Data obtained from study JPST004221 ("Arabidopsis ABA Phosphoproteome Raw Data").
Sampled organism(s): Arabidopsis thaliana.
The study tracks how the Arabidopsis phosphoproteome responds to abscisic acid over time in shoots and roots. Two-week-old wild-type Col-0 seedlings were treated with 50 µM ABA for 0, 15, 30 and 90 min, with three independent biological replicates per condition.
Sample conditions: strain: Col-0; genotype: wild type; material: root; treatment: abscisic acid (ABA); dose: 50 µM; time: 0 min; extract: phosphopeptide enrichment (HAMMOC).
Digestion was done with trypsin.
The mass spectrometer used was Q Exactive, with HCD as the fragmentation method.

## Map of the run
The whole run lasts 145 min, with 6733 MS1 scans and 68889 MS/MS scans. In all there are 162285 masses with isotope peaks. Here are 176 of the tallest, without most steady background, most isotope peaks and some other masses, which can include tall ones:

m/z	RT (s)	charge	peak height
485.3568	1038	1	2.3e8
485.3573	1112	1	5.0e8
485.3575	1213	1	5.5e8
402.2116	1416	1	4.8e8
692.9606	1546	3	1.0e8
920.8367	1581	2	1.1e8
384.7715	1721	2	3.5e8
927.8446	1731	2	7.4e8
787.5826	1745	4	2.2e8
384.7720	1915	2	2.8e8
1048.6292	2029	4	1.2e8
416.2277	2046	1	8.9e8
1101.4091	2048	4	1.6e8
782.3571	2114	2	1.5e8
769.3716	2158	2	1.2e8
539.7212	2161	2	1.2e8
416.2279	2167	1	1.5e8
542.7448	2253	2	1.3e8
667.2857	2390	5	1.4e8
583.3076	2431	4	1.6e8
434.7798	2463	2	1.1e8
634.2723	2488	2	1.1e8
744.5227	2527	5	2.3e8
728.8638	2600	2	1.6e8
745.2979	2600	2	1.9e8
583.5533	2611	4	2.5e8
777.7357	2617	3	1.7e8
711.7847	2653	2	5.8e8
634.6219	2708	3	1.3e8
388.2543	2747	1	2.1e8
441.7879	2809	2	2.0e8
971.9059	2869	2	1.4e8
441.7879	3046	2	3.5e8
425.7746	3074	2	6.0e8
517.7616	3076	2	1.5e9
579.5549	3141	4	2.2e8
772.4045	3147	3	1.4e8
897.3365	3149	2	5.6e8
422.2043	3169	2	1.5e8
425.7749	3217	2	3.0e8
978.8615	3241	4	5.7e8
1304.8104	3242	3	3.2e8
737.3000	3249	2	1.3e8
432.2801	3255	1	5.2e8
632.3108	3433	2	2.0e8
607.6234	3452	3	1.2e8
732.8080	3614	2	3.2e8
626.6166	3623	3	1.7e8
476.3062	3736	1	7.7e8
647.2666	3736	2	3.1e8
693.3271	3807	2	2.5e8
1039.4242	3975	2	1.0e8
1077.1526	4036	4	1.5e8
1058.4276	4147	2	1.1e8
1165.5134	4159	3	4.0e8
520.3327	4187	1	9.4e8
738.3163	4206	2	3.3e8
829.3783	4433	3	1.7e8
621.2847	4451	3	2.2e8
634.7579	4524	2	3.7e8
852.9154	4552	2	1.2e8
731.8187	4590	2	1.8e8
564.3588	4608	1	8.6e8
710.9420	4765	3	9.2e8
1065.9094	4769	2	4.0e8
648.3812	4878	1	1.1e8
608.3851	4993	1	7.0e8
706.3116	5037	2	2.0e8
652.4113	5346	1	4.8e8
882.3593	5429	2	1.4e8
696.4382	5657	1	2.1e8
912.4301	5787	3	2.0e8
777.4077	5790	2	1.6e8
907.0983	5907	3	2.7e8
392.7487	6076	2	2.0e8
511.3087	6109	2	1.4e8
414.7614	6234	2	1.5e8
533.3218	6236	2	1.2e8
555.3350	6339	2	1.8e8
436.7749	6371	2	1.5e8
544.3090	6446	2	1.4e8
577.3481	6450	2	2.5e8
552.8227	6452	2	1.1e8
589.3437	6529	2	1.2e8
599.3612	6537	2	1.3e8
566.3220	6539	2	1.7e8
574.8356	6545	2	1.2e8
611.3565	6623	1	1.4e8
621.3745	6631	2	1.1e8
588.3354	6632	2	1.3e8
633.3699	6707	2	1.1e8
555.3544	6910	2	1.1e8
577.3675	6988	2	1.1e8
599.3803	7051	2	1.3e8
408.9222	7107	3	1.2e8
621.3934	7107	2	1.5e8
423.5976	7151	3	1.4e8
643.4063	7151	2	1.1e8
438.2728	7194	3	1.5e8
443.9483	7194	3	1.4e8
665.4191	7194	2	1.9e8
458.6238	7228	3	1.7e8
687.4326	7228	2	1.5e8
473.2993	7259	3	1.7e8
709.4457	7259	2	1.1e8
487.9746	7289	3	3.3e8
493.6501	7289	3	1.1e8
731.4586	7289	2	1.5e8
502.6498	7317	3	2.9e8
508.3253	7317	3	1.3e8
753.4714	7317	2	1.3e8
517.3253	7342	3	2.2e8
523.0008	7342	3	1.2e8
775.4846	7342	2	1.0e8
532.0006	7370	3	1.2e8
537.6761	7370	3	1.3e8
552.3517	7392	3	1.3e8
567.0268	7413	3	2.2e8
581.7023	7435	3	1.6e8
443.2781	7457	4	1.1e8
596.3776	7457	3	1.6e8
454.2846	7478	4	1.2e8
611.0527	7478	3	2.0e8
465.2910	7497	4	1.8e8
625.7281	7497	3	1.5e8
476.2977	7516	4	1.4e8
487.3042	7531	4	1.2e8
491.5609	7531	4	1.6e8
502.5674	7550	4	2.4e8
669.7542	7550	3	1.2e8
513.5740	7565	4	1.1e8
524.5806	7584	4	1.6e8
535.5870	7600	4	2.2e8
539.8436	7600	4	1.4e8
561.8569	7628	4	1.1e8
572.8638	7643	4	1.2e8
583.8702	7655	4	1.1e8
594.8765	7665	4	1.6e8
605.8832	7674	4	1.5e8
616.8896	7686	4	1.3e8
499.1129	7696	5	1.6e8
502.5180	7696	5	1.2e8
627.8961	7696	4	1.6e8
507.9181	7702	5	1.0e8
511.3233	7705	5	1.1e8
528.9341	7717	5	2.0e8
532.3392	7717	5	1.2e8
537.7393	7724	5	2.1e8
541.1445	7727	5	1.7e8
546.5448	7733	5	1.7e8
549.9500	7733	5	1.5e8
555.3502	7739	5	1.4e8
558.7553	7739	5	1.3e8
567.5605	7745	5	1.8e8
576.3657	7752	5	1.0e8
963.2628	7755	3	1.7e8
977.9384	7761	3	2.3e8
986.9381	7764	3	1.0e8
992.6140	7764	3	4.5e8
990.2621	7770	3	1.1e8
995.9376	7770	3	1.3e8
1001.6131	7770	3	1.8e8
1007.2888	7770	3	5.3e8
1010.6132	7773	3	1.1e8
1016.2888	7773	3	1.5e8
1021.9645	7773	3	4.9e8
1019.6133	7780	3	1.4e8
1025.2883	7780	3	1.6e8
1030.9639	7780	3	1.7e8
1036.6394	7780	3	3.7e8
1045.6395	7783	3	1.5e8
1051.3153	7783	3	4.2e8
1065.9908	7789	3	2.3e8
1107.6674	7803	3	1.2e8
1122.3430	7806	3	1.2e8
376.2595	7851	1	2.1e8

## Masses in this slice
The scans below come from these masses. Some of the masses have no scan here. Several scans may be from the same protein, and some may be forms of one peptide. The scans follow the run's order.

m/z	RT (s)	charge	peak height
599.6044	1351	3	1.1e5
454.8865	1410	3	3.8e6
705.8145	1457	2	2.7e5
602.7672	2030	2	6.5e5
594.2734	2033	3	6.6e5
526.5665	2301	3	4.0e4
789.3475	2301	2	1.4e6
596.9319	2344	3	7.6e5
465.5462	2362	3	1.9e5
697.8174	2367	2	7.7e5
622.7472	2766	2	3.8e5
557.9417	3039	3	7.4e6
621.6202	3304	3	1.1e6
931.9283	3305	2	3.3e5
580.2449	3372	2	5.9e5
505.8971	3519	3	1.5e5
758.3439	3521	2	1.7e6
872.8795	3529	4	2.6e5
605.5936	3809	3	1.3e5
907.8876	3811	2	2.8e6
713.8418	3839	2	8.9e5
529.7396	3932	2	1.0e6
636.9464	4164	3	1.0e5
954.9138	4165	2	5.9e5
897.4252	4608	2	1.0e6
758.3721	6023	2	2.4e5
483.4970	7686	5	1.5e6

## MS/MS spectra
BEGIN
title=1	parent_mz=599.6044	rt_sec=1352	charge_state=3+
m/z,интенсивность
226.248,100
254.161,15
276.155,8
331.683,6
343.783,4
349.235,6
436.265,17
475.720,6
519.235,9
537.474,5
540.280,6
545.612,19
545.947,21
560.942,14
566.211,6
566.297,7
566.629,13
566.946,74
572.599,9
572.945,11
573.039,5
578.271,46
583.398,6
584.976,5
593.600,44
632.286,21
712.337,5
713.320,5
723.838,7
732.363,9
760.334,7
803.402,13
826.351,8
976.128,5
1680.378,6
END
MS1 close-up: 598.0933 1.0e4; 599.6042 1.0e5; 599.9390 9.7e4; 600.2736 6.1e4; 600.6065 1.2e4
Peak assignments:
276.155  y2 +EK
732.363  y6
803.402  y7 +A
475.720  y8++ +M[Oxidation]
519.235  y9++ +S
632.286  y11++ +PE
254.161  b2 +RP
760.334  b6
349.235  b3-H2O
436.265  b4-H3PO4
331.683  b6-H3PO4++
712.337  b13-H3PO4++
566.946  p-H3PO4+++
578.271  p-CH4SO+++
593.600  p-H2O+++
Leading candidate: RPLS[Phospho]PESM[Oxidation]AGNREEK, 0.99

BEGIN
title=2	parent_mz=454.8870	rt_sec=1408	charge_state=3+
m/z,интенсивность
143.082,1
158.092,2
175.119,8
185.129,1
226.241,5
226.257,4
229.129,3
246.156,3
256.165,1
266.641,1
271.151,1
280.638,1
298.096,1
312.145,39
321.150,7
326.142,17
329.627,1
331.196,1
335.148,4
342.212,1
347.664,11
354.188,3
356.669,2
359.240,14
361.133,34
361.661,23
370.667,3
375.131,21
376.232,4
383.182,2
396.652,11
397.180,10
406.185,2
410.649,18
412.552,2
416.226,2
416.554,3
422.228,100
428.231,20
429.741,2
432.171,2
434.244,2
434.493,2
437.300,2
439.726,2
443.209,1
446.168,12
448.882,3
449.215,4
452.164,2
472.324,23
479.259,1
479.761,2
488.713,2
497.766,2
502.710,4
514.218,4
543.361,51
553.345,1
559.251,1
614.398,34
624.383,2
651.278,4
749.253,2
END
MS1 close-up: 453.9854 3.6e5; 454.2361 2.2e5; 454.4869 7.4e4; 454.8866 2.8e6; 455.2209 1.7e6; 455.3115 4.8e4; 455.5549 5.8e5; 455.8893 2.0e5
Peak assignments: none made
Leading candidate: unassigned

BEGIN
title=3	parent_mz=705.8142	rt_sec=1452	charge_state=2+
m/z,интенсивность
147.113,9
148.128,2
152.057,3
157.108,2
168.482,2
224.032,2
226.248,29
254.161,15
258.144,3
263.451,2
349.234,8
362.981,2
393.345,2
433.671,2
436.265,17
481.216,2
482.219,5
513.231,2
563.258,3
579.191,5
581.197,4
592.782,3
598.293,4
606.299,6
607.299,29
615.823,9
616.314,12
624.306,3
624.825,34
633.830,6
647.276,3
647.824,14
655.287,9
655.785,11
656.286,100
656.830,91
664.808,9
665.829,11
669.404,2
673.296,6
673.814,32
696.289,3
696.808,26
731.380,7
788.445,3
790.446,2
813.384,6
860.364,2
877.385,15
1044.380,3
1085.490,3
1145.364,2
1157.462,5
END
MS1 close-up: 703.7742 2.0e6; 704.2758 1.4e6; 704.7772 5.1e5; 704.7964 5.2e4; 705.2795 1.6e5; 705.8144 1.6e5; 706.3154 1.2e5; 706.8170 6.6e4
Peak assignments:
877.385  y8
1044.380  y9 +S[Phospho]
1157.462  y10 +L
254.161  b2 +RP
157.108  y1-H2O
813.384  y8-CH4SO
860.364  y8-NH3
349.234  b3-H2O
436.265  b4-H3PO4
656.830  p-H3PO4++
673.814  p-CH4SO++
696.808  p-H2O++
Leading candidate: RPLS[Phospho]PESM[Oxidation]AGNR, 0.90

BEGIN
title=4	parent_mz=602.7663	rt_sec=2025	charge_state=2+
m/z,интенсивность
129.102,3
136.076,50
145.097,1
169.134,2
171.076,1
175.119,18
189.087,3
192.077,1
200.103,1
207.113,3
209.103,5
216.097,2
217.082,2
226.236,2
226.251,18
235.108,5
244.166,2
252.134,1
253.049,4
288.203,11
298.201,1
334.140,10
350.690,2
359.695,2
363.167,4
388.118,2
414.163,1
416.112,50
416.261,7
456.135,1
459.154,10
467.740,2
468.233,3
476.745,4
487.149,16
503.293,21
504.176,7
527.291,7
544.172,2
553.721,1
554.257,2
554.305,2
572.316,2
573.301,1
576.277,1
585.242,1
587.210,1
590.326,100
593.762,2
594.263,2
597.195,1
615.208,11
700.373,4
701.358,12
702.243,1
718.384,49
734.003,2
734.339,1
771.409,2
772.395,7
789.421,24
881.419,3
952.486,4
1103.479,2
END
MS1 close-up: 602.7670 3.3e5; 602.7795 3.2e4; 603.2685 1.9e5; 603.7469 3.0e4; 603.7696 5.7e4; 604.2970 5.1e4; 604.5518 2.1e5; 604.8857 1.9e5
Peak assignments:
175.119  y1 +R
288.203  y2 +I
416.261  y3 +Q
503.293  y4 +S
590.326  y5 +S
718.384  y6 +Q
359.695  y6++
789.421  y7 +A
952.486  y8 +Y
476.745  y8++
1103.479  y9 +C[Trioxidation]
253.049  b2 +TC[Trioxidation]
416.112  b3 +Y
487.149  b4 +A
615.208  b5 +Q
702.243  b6 +S
572.316  y5-H2O
573.301  y5-NH3
700.373  y6-H2O
701.358  y6-NH3
350.690  y6-H2O++
771.409  y7-H2O
772.395  y7-NH3
467.740  y8-H2O++
468.233  y8-NH3++
597.195  b5-H2O
388.118  a3
459.154  a4
587.210  a5
593.762  p-H2O++
200.103  AQ internal
207.113  YA-CO internal
216.097  QS internal
235.108  YA internal
363.167  YAQ internal
136.076  Imm-Y
594.263  p-H2O++ isotope
Leading candidate: TC[Trioxidation]YAQSSQIR, 0.90

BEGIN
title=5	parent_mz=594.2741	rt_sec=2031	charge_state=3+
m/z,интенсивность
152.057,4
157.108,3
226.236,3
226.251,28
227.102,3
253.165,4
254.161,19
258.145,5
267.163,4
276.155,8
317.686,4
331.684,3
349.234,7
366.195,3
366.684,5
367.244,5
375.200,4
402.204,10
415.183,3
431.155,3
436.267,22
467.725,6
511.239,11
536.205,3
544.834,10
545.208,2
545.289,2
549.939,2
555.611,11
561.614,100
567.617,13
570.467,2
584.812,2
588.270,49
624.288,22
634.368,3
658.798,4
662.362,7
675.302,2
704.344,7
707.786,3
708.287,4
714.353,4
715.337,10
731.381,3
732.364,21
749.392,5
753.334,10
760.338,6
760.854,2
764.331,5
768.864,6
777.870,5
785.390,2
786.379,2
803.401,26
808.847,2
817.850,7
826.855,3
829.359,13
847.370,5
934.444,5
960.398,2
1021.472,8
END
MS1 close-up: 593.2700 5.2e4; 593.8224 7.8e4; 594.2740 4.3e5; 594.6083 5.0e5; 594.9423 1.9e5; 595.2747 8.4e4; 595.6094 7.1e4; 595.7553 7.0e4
Relative to scan 1, this peptide measures about 15.99 Da lighter. Shared peaks include that scan's b2, b6, y2, y6 and y7. Shifted by that mass, divided by the ion's charge: that scan's y8++ to 467.725, y9++ to 511.239, y11++ to 624.288.
Peak assignments:
276.155  y2 +EK
732.364  y6
366.684  y6++
803.401  y7 +A
402.204  y7++
934.444  y8 +M
467.725  y8++
1021.472  y9 +S
511.239  y9++
624.288  y11++ +PE
707.786  y12++ +S[Phospho]
764.331  y13++ +L
254.161  b2 +RP
367.244  b3 +L
760.338  b6 +S[Phospho]PE
847.370  b7 +S
753.334  b13++
817.850  b14++ +E
258.145  y2-H2O
714.353  y6-H2O
715.337  y6-NH3
785.390  y7-H2O
786.379  y7-NH3
658.798  y12-H3PO4++
349.234  b3-H2O
436.267  b4-H3PO4
267.163  b5-H3PO4++
662.362  b6-H3PO4
331.684  b6-H3PO4++
749.392  b7-H3PO4
829.359  b7-H2O
375.200  b7-H3PO4++
415.183  b7-H2O++
960.398  b8-H2O
704.344  b13-H3PO4++
768.864  b14-H3PO4++
808.847  b14-H2O++
561.614  p-H3PO4+++
588.270  p-H2O+++
227.102  PE internal
708.287  y12++ isotope
Leading candidate: RPLS[Phospho]PESMAGNREEK, 0.99

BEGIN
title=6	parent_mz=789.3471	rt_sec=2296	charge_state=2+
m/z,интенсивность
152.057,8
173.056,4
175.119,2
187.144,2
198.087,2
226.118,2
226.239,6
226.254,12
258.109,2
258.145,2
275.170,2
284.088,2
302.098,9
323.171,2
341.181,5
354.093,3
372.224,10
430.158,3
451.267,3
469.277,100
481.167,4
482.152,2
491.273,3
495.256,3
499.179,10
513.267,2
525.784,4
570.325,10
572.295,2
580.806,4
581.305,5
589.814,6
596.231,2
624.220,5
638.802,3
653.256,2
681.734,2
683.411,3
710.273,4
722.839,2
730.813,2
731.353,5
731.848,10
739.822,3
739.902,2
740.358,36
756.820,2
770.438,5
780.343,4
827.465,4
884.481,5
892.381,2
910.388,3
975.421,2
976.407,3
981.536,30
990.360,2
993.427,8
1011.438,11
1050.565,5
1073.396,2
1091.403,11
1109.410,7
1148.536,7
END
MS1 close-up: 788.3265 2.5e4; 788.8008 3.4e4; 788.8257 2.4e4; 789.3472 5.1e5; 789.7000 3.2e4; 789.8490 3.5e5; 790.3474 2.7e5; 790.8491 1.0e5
Peak assignments:
275.170  y2 +QK
372.224  y3 +P
469.277  y4 +P
570.325  y5 +T
683.411  y6 +L
770.438  y7 +S
827.465  y8 +G
884.481  y9 +G
981.536  y10 +P
491.273  y10++
1148.536  y11 +S[Phospho]
638.802  y12++ +Q
173.056  b2 +DG
302.098  b3 +E
430.158  b4 +Q
1109.410  b11
258.145  y2-NH3
451.267  y4-H2O
1050.565  y11-H3PO4
525.784  y11-H3PO4++
589.814  y12-H3PO4++
284.088  b3-H2O
499.179  b5-H3PO4
596.231  b6-H3PO4
653.256  b7-H3PO4
710.273  b8-H3PO4
910.388  b10-H3PO4
990.360  b10-H2O
1011.438  b11-H3PO4
1091.403  b11-H2O
740.358  p-H3PO4++
780.343  p-H2O++
226.118  PQ internal
258.109  EQ internal
323.171  PPQ internal
513.267  PGGSLT internal
Leading candidate: DGEQS[Phospho]PGGSLTPPQK, 0.99

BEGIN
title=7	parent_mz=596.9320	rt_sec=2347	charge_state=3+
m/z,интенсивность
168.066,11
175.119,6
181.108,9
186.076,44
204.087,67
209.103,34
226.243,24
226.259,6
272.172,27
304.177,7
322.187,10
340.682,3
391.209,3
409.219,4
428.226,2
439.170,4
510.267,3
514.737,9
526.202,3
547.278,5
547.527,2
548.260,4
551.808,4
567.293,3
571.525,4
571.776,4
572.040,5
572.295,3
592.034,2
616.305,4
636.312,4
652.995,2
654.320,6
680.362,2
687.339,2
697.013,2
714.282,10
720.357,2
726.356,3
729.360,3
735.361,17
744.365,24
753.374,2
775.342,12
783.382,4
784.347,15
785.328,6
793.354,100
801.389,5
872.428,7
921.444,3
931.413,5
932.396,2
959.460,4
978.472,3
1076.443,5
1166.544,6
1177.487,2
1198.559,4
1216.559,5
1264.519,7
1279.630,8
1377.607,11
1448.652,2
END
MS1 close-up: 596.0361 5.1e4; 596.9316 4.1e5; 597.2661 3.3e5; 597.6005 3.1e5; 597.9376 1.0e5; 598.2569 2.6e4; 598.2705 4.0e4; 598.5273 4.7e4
Peak assignments: none made
Leading candidate: not identified

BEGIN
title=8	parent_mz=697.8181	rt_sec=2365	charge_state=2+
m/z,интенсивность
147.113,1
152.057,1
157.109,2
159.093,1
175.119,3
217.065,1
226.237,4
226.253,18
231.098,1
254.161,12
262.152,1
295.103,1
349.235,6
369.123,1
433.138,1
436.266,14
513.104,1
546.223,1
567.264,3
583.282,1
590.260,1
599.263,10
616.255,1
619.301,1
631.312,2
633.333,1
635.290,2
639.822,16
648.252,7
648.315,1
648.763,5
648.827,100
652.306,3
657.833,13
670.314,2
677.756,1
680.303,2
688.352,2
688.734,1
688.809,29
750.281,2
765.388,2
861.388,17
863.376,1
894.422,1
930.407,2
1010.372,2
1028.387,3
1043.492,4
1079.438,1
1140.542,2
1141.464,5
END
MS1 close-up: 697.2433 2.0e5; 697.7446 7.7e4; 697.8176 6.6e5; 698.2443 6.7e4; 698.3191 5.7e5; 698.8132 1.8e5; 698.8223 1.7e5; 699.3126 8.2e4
Relative to scan 3, this peptide measures about 15.99 Da lighter. Shared peaks include that scan's b2. Shifted by that mass: scan 3's y8 to 861.388, y9 to 1028.387, y10 to 1141.464.
Peak assignments:
175.119  y1 +R
635.290  y6
861.388  y8 +PE
1028.387  y9 +S[Phospho]
1141.464  y10 +L
254.161  b2 +RP
157.109  y1-H2O
930.407  y9-H3PO4
1010.372  y9-H2O
1043.492  y10-H3PO4
1140.542  y11-H3PO4
349.235  b3-H2O
436.266  b4-H3PO4
648.827  p-H3PO4++
688.809  p-H2O++
Leading candidate: RPLS[Phospho]PESMAGNR, 0.99

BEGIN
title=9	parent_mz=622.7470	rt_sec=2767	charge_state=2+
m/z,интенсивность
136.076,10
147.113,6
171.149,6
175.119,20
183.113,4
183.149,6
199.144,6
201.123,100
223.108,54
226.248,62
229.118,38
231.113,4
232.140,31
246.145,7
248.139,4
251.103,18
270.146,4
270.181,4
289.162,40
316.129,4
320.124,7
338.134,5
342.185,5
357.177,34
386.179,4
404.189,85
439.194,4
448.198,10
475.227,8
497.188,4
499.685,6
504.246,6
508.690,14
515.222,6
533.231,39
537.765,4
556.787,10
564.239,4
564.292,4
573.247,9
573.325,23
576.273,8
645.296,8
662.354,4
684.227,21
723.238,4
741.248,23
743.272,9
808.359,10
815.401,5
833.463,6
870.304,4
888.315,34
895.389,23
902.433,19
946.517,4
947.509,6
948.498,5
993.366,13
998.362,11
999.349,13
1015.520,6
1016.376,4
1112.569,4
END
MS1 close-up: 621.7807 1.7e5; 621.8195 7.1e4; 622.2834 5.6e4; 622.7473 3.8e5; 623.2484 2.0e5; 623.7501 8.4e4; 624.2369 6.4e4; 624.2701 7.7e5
Peak assignments:
175.119  y1 +R
232.140  y2 +G
289.162  y3 +G
404.189  y4 +D
533.231  y5 +E
684.227  y6 +C[Trioxidation]
741.248  y7 +G
888.315  y8 +F
1016.376  y9 +Q
508.690  y9++
229.118  b2 +DI
357.177  b3 +Q
504.246  b4 +F
386.179  y4-H2O
515.222  y5-H2O
723.238  y7-H2O
870.304  y8-H2O
998.362  y9-H2O
999.349  y9-NH3
499.685  y9-H2O++
201.123  a2
Leading candidate: DIQFGC[Trioxidation]EDGGR, 0.90

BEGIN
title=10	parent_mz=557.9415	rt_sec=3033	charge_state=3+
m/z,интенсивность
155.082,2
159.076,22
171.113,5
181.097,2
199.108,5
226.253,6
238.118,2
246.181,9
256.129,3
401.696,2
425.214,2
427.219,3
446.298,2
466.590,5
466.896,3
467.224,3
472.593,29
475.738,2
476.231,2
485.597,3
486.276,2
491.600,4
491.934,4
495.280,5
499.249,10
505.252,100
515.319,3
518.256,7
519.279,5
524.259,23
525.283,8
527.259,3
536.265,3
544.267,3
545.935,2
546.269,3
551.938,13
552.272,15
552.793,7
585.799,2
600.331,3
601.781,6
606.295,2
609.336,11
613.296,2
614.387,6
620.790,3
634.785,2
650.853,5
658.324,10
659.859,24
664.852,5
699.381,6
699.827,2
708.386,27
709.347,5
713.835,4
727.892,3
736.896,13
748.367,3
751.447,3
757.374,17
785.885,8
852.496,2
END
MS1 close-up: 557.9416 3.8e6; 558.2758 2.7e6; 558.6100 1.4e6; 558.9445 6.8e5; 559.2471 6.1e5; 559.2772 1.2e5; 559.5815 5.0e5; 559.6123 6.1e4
Peak assignments:
246.181  y2 +VK
446.298  y4 +TV
613.296  y5 +S[Phospho]
425.214  y7++ +HV
475.738  y8++ +T
544.267  y9++ +H
601.781  y10++ +D
658.324  y11++ +L
757.374  y13++ +PT
505.252  y13+++
785.885  y14++ +G
524.259  y14+++
159.076  b2 +TG
256.129  b3 +P
515.319  y5-H3PO4
614.387  y6-H3PO4
751.447  y7-H3PO4
852.496  y8-H3PO4
467.224  y8-NH3++
495.280  y9-H3PO4++
552.793  y10-H3PO4++
609.336  y11-H3PO4++
659.859  y12-H3PO4++
708.386  y13-H3PO4++
748.367  y13-H2O++
736.896  y14-H3PO4++
238.118  b3-H2O
525.283  p-H3PO4+++
551.938  p-H2O+++
155.082  GP internal
171.113  PT-CO internal
181.097  PT-H2O internal
199.108  PT internal
427.219  PTLD internal
552.272  p-H2O+++ isotope
Leading candidate: TGPTLDHTHVS[Phospho]TVVK, 0.95

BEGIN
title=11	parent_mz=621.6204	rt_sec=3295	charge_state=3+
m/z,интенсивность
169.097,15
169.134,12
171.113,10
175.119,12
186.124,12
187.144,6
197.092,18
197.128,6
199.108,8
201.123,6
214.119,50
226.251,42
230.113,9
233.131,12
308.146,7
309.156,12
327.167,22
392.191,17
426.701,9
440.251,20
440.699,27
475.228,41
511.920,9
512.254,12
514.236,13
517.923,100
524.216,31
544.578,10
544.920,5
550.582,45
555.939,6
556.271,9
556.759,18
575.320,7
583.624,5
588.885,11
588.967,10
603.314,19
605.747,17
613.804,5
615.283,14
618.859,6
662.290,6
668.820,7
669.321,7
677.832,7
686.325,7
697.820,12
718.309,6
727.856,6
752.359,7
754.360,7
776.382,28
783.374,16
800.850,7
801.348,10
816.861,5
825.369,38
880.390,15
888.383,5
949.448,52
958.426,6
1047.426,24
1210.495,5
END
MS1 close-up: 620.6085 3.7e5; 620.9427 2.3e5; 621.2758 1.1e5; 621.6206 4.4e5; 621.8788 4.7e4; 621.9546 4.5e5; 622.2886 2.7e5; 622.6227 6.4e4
Peak assignments:
175.119  y1 +R
514.236  y4 +SHD
615.283  y5 +T
308.146  y5++
686.325  y6 +A
783.374  y7 +P
392.191  y7++
1047.426  y9 +PS[Phospho]
524.216  y9++
1210.495  y10 +Y
605.747  y10++
662.290  y11++ +L
825.369  y14++ +PTQ
550.582  y14+++
214.119  b2 +VN
426.701  y8-H3PO4++
949.448  y9-H3PO4
475.228  y9-H3PO4++
556.759  y10-H3PO4++
727.856  y13-H3PO4++
776.382  y14-H3PO4++
816.861  y14-NH3++
197.092  b2-NH3
186.124  a2
169.097  PA internal
171.113  PT-CO internal
199.108  PT internal
230.113  TQ internal
309.156  PTQ-H2O internal
327.167  PTQ internal
440.251  PTQL internal
603.314  PTQLY internal
Leading candidate: VNPTQLYPS[Phospho]PATSHDR, 0.99

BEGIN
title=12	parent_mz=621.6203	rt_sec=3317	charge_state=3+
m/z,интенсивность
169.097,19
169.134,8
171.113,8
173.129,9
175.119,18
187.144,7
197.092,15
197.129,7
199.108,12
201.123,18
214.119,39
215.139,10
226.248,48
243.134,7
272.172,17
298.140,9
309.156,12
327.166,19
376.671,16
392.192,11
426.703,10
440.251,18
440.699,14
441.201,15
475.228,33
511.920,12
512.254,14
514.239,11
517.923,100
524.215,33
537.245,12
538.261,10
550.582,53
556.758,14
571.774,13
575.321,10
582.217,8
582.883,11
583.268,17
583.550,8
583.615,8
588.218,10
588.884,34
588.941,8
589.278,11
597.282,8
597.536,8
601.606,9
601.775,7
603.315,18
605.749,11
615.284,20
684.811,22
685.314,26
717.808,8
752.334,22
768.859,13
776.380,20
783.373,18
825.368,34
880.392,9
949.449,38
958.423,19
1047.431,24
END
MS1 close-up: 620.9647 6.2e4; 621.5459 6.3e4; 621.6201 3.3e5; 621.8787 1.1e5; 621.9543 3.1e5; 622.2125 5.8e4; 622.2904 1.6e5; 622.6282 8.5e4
The same precursor as scan 11 and at about the same time. Recurring here: that scan's y5, y7, y7++, y9, y9++, y10++, y14++ and y14+++.
Peak assignments:
175.119  y1 +R
514.239  y4 +SHD
615.284  y5 +T
783.373  y7 +PA
392.192  y7++
1047.431  y9 +PS[Phospho]
524.215  y9++
605.749  y10++ +Y
825.368  y14++
550.582  y14+++
214.119  b2 +VN
426.703  y8-H3PO4++
949.449  y9-H3PO4
475.228  y9-H3PO4++
556.758  y10-H3PO4++
717.808  y12-NH3++
776.380  y14-H3PO4++
197.092  b2-NH3
309.156  PTQ-H2O internal
327.166  PTQ internal
440.251  PTQL internal
603.315  PTQLY internal
Leading candidate: VNPTQLYPS[Phospho]PATSHDR, 0.99

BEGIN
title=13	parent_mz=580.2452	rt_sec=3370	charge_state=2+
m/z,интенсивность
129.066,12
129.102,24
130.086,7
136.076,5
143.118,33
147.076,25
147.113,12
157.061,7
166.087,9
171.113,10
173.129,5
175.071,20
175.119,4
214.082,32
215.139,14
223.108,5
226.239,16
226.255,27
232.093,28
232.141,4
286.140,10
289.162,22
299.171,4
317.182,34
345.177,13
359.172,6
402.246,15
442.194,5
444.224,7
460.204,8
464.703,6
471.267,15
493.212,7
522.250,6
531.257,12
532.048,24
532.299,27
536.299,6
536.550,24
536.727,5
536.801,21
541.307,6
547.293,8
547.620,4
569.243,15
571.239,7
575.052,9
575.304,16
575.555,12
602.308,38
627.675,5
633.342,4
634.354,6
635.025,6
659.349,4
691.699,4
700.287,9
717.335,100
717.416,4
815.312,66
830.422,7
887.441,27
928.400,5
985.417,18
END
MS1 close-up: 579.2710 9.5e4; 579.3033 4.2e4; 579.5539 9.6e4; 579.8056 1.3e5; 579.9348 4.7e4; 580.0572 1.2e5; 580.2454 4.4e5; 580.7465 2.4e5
Peak assignments:
175.119  y1 +R
232.141  y2 +G
289.162  y3 +G
402.246  y4 +I
569.243  y5 +S[Phospho]
700.287  y6 +M
815.312  y7 +D
928.400  y8 +I
464.703  y8++
985.417  y9 +G
493.212  y9++
536.727  y10++ +S
175.071  b2 +SS
232.093  b3 +G
345.177  b4 +I
460.204  b5 +D
471.267  y5-H3PO4
602.308  y6-H3PO4
717.335  y7-H3PO4
359.172  y7-H3PO4++
830.422  y8-H3PO4
887.441  y9-H3PO4
444.224  y9-H3PO4++
157.061  b2-H2O
214.082  b3-H2O
442.194  b5-H2O
147.076  a2
317.182  a4
531.257  p-H3PO4++
571.239  p-H2O++
143.118  GI-CO internal
171.113  GI internal
286.140  GID internal
Leading candidate: SSGIDMS[Phospho]IGGR, 0.99

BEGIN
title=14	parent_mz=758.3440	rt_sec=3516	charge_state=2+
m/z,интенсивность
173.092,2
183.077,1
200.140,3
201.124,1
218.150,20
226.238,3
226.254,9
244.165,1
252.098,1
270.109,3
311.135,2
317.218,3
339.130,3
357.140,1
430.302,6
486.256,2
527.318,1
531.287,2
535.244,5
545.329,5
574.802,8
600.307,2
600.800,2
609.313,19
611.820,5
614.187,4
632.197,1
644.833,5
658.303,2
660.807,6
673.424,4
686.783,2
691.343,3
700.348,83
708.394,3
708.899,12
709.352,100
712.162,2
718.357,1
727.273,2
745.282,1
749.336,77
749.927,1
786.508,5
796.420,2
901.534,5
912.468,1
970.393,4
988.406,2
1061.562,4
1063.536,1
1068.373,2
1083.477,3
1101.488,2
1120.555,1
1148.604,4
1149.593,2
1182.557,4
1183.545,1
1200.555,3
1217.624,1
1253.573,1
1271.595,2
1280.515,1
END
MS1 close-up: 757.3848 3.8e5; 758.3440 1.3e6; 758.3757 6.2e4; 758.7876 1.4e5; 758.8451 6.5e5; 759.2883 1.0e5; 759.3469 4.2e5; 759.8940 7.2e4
Peak assignments:
218.150  y2 +AK
317.218  y3 +V
430.302  y4 +L
545.329  y5 +D
673.424  y6 +K
786.508  y7 +L
901.534  y8 +D
1061.562  y9 +C[Carbamidomethyl]
531.287  y9++
1148.604  y10 +S
574.802  y10++
658.303  y11++ +S[Phospho]
200.140  y2-H2O
201.124  y2-NH3
527.318  y5-H2O
1217.624  y11-H3PO4
609.313  y11-H3PO4++
644.833  y12-H3PO4++
183.077  b2-H2O
270.109  b3-H3PO4
357.140  b4-H3PO4
632.197  b6-H3PO4
712.162  b6-H2O
745.282  b7-H3PO4
988.406  b9-H3PO4
1068.373  b9-H2O
1101.488  b10-H3PO4
1200.555  b11-H3PO4
1280.515  b11-H2O
1271.595  b12-H3PO4
173.092  a2
709.352  p-H3PO4++
749.336  p-H2O++
Leading candidate: EAS[Phospho]SC[Carbamidomethyl]DLKDLVAK, 0.99

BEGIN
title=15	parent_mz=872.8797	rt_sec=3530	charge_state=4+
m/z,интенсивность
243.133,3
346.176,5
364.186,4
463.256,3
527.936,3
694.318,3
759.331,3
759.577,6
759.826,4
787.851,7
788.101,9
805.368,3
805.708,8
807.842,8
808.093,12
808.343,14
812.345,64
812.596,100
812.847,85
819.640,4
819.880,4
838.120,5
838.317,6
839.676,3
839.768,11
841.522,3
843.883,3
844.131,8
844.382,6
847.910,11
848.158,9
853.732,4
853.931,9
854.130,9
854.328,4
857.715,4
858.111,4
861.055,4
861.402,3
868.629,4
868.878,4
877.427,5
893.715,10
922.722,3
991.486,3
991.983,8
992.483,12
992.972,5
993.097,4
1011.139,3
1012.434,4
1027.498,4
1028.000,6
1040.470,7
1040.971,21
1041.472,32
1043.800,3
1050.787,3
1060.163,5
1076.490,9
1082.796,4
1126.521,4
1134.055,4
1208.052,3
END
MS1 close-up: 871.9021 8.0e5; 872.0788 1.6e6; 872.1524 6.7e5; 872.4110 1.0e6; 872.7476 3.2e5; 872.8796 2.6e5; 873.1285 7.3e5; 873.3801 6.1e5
Peak assignments: none made
Leading candidate: no peptide assigned

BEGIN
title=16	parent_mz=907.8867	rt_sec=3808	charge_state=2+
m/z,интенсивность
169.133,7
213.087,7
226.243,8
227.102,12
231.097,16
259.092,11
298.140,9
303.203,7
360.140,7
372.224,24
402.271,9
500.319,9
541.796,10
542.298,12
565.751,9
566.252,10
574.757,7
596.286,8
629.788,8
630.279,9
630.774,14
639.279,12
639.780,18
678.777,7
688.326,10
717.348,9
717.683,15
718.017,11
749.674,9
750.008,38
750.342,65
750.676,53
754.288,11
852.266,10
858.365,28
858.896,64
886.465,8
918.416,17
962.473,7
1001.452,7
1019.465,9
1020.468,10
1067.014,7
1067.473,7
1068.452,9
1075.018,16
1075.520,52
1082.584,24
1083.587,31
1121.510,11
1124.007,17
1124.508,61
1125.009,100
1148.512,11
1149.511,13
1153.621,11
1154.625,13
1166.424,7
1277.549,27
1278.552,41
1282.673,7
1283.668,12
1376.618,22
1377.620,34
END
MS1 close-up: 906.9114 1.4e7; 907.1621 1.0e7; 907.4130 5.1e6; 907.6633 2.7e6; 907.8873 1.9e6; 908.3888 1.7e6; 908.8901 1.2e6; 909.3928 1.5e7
Peak assignments:
303.203  y3 +GVK
402.271  y4 +V
678.777  y12++
596.286  b5
1121.510  y11-H3PO4
629.788  y12-H3PO4++
858.896  p-H3PO4++
Leading candidate: LMDVHGDYS[Phospho]AEDVGVK, 0.90

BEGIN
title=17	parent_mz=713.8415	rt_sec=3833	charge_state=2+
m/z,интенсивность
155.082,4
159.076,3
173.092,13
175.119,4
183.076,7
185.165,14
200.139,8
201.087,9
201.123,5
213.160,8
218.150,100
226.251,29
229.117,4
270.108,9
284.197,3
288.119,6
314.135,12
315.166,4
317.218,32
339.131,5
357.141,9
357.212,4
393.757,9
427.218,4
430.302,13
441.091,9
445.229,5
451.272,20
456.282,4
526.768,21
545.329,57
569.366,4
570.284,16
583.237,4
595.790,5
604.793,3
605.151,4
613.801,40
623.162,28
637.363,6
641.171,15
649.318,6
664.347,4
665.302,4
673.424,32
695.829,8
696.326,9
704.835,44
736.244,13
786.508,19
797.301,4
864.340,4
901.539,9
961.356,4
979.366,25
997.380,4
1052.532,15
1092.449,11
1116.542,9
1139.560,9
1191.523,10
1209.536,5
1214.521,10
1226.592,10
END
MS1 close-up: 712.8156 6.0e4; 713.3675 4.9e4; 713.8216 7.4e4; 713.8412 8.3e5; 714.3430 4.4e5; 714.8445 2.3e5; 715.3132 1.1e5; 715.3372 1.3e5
Relative to scan 14, this peptide measures about 89.01 Da lighter. The peaks in common include scan 14's y2, y3, y4, y5, y6, y7 and y8. Shifted by that mass, divided by the ion's charge: scan 14's y11++ to 613.801.
Peak assignments:
218.150  y2 +AK
317.218  y3 +V
430.302  y4 +L
545.329  y5 +D
673.424  y6 +K
786.508  y7 +L
393.757  y7++
901.539  y8 +D
451.272  y8++
1052.532  y9 +C[Trioxidation]
526.768  y9++
1139.560  y10 +S
570.284  y10++
1226.592  y11 +S
613.801  y11++
649.318  y12++ +A
201.087  b2 +EA
288.119  b3 +S
641.171  b6 +SC[Trioxidation]D
997.380  b9 +LKD
1209.536  b11 +LV
200.139  y2-H2O
201.123  y2-NH3
604.793  y11-H2O++
183.076  b2-H2O
270.108  b3-H2O
357.141  b4-H2O
623.162  b6-H2O
736.244  b7-H2O
864.340  b8-H2O
979.366  b9-H2O
1092.449  b10-H2O
1191.523  b11-H2O
173.092  a2
704.835  p-H2O++
159.076  AS internal
185.165  LV-CO internal
213.160  LV internal
229.117  DL internal
284.197  LVA internal
357.212  DLK internal
441.091  SSC[Trioxidation]D internal
456.282  KDLV internal
Leading candidate: EASSC[Trioxidation]DLKDLVAK, 0.90

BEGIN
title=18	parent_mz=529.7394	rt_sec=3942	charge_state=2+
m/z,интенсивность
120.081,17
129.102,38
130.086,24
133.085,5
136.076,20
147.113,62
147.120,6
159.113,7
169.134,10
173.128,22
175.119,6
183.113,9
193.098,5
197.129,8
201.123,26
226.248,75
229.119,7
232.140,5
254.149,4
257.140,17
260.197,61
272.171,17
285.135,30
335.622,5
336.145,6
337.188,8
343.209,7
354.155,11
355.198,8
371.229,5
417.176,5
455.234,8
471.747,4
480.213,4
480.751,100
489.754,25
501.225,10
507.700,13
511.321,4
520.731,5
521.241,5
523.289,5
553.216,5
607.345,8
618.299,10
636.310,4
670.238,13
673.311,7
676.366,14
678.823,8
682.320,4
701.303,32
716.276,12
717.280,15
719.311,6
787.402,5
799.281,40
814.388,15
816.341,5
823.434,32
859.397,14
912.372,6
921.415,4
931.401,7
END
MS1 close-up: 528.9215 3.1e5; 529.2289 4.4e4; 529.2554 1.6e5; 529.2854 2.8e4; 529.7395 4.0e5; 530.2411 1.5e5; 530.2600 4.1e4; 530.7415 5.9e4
Peak assignments:
147.113  y1 +K
260.197  y2 +I
607.345  y5 +FAE
921.415  y7 +FS[Phospho]
285.135  b2 +HF
670.238  b5 +S[Phospho]FA
335.622  b5++
799.281  b6 +E
912.372  b7 +I
129.102  y1-H2O
130.086  y1-NH3
371.229  y3-H2O
676.366  y6-H3PO4
823.434  y7-H3PO4
354.155  b3-H3PO4
501.225  b4-H3PO4
701.303  b6-H3PO4
814.388  b7-H3PO4
257.140  a2
480.751  p-H3PO4++
520.731  p-H2O++
120.081  Imm-F
Leading candidate: HFS[Phospho]FAEIK, 0.99

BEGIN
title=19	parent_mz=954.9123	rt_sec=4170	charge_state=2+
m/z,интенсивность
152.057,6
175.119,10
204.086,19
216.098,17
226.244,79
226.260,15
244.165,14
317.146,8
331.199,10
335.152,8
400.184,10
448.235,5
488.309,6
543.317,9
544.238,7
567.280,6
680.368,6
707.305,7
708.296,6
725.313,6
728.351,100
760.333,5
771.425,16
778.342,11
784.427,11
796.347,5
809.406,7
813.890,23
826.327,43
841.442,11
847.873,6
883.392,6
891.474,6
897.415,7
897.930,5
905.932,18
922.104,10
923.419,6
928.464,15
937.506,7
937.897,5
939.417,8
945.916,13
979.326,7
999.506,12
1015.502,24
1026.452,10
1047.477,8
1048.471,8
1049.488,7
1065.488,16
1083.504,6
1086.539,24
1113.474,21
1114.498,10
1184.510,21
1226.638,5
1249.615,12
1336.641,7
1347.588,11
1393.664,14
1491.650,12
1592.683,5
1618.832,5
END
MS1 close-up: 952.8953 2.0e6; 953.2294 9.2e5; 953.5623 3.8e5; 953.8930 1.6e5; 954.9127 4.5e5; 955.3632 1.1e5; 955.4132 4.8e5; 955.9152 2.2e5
Peak assignments:
175.119  y1 +R
335.152  y2 +C[Carbamidomethyl]
448.235  y3 +L
826.327  y6 +PS[Phospho]N
939.417  y7 +L
1026.452  y8 +S
1113.474  y9 +S
1184.510  y10 +A
1347.588  y11 +Y
1491.650  y13 +GS
1592.683  y14 +T
216.098  b2 +TN
317.146  b3 +T
725.313  b7
796.347  b8 +A
883.392  b9 +S
1083.504  b11 +SL
728.351  y6-H3PO4
841.442  y7-H3PO4
928.464  y8-H3PO4
1015.502  y9-H3PO4
1086.539  y10-H3PO4
1249.615  y11-H3PO4
1336.641  y12-H3PO4
1393.664  y13-H3PO4
400.184  b4-H2O
544.238  b6-H2O
707.305  b7-H2O
708.296  b7-NH3
778.342  b8-H2O
1065.488  b11-H2O
905.932  p-H3PO4++
945.916  p-H2O++
Leading candidate: TNTTGSYASSLPS[Phospho]NLC[Carbamidomethyl]R, 0.99

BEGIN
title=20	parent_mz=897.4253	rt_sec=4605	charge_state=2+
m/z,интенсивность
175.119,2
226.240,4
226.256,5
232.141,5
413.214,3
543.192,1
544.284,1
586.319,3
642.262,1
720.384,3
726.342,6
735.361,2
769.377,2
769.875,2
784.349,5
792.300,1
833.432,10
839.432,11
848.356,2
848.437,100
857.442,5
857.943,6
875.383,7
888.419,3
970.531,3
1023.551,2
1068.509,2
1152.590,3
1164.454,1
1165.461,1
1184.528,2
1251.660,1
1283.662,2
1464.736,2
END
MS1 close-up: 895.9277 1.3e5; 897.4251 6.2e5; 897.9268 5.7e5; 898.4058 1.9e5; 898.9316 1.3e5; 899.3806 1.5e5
Peak assignments:
175.119  y1 +R
232.141  y2 +G
543.192  y5 +GSS[Phospho]
642.262  y6 +V
1068.509  y10
769.377  y14++
413.214  b3 +[Acetyl]-VDR
726.342  b6 +PTD
1023.551  b9 +VVV
1152.590  b10 +E
1251.660  b11 +V
544.284  y6-H3PO4
970.531  y10-H3PO4
1283.662  y13-H3PO4
720.384  y14-H3PO4++
1464.736  b14-H3PO4
848.437  p-H3PO4++
888.419  p-H2O++
769.875  y14++ isotope
Leading candidate: [Acetyl]-VDRPTDVVVEVGSS[Phospho]GR, 0.70; alternatively [Acetyl]-VDRPTDVVVEVGS[Phospho]SGR, 0.30

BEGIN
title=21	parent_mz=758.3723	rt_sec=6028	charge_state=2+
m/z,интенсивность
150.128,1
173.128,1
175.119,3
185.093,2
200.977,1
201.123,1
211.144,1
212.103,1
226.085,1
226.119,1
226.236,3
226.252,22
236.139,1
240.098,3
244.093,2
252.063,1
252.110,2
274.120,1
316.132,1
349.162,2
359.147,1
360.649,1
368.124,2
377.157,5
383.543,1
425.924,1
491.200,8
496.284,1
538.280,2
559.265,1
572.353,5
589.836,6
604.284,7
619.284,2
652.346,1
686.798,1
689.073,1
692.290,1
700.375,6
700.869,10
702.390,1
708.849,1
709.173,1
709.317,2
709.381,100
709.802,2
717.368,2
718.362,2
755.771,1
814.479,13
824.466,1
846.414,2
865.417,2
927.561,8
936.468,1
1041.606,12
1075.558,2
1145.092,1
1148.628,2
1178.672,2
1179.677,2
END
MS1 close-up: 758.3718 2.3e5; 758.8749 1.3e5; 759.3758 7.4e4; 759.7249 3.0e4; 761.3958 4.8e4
Peak assignments:
175.119  y1 +R
572.353  y5
814.479  y7 +LE
927.561  y8 +I
1041.606  y9 +N
1178.672  y10 +H
589.836  y10++
240.098  b2-H3PO4
377.157  b3-H3PO4
491.200  b4-H3PO4
604.284  b5-H3PO4
717.368  b6-H3PO4
846.414  b7-H3PO4
709.381  p-H3PO4++
252.110  HN internal
1179.677  y10 isotope
Leading candidate: [Acetyl]-S[Phospho]QHNILEALNVR, 0.99

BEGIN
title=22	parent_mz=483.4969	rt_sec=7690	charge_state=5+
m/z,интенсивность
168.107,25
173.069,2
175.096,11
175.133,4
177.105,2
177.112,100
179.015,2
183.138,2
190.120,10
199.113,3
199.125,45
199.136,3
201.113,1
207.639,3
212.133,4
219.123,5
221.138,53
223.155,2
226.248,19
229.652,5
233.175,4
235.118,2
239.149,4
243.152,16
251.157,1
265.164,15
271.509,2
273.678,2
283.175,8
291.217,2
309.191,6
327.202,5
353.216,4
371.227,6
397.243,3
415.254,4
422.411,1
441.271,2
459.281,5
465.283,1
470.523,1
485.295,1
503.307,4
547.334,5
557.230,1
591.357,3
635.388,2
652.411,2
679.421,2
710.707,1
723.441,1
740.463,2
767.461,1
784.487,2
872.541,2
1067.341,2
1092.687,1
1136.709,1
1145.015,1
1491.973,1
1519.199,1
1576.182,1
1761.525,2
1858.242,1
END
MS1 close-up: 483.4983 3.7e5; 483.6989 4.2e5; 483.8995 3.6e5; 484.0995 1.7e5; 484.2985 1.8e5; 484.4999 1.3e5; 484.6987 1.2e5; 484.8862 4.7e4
Peak assignments: none made
Leading candidate: no peptide assigned

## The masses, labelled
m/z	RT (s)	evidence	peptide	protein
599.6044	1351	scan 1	RPLS[Phospho]PESM[Oxidation]AGNREEK	ERF112
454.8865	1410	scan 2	unassigned	-
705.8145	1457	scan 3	RPLS[Phospho]PESM[Oxidation]AGNR	ERF112
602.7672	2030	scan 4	TC[Trioxidation]YAQSSQIR	RPS3AA (or a close relative)
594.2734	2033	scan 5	RPLS[Phospho]PESMAGNREEK	ERF112
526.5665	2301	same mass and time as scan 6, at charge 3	DGEQS[Phospho]PGGSLTPPQK	MAM1
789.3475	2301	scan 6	DGEQS[Phospho]PGGSLTPPQK	MAM1
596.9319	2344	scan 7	unassigned	-
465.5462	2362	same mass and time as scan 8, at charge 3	RPLS[Phospho]PESMAGNR	ERF112
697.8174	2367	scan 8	RPLS[Phospho]PESMAGNR	ERF112
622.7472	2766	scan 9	DIQFGC[Trioxidation]EDGGR	MAM1 (or a close relative)
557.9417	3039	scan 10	TGPTLDHTHVS[Phospho]TVVK	FER
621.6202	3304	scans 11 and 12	VNPTQLYPS[Phospho]PATSHDR	ERF112
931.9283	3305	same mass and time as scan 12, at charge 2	VNPTQLYPS[Phospho]PATSHDR	ERF112
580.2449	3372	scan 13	SSGIDMS[Phospho]IGGR	FER
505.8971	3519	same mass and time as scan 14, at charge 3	EAS[Phospho]SC[Carbamidomethyl]DLKDLVAK	RPS3AA
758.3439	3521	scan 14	EAS[Phospho]SC[Carbamidomethyl]DLKDLVAK	RPS3AA
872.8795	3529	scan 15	unassigned	-
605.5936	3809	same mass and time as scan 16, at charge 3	LMDVHGDYS[Phospho]AEDVGVK	RPS3AA
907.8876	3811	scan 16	LMDVHGDYS[Phospho]AEDVGVK	RPS3AA
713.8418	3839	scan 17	EASSC[Trioxidation]DLKDLVAK	RPS3AA
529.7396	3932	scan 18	HFS[Phospho]FAEIK	FER
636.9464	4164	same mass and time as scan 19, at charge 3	TNTTGSYASSLPS[Phospho]NLC[Carbamidomethyl]R	FER
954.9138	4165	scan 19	TNTTGSYASSLPS[Phospho]NLC[Carbamidomethyl]R	FER
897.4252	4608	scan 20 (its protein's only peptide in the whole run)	[Acetyl]-VDRPTDVVVEVGSS[Phospho]GR (site uncertain)	Uncharacterized protein AT4g14280 (O23286) (rests on one peptide)
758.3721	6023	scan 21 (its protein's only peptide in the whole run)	[Acetyl]-S[Phospho]QHNILEALNVR	D14 (rests on one peptide)
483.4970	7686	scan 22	unassigned	-

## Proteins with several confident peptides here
- Scans 1, 3, 5, 8, 11 and 12: 3 peptides of Ethylene-responsive transcription factor ERF112 (ERF112, P93007). These scans cover residues 6-20 and 131-146 of its 218 residues.
- Scans 4, 14, 16 and 17: 3 peptides of Small ribosomal subunit protein eS1z (RPS3AA, Q9CAV0). These scans cover residues 153-162, 175-187 and 228-243 of its 262 residues. 1 of the peptides could also come from a close relative.
- Scans 6 and 9: 2 peptides of Methylthioalkylmalate synthase 1, chloroplastic (MAM1, Q9FG67). These scans cover residues 94-108 and 225-235 of its 506 residues. 1 of the peptides could also come from a close relative.
- Scans 10, 13, 18 and 19: 4 peptides of Receptor-like protein kinase FERONIA (FER, Q9SCZ4). These scans cover residues 506-530, 685-699 and 860-870 of its 895 residues.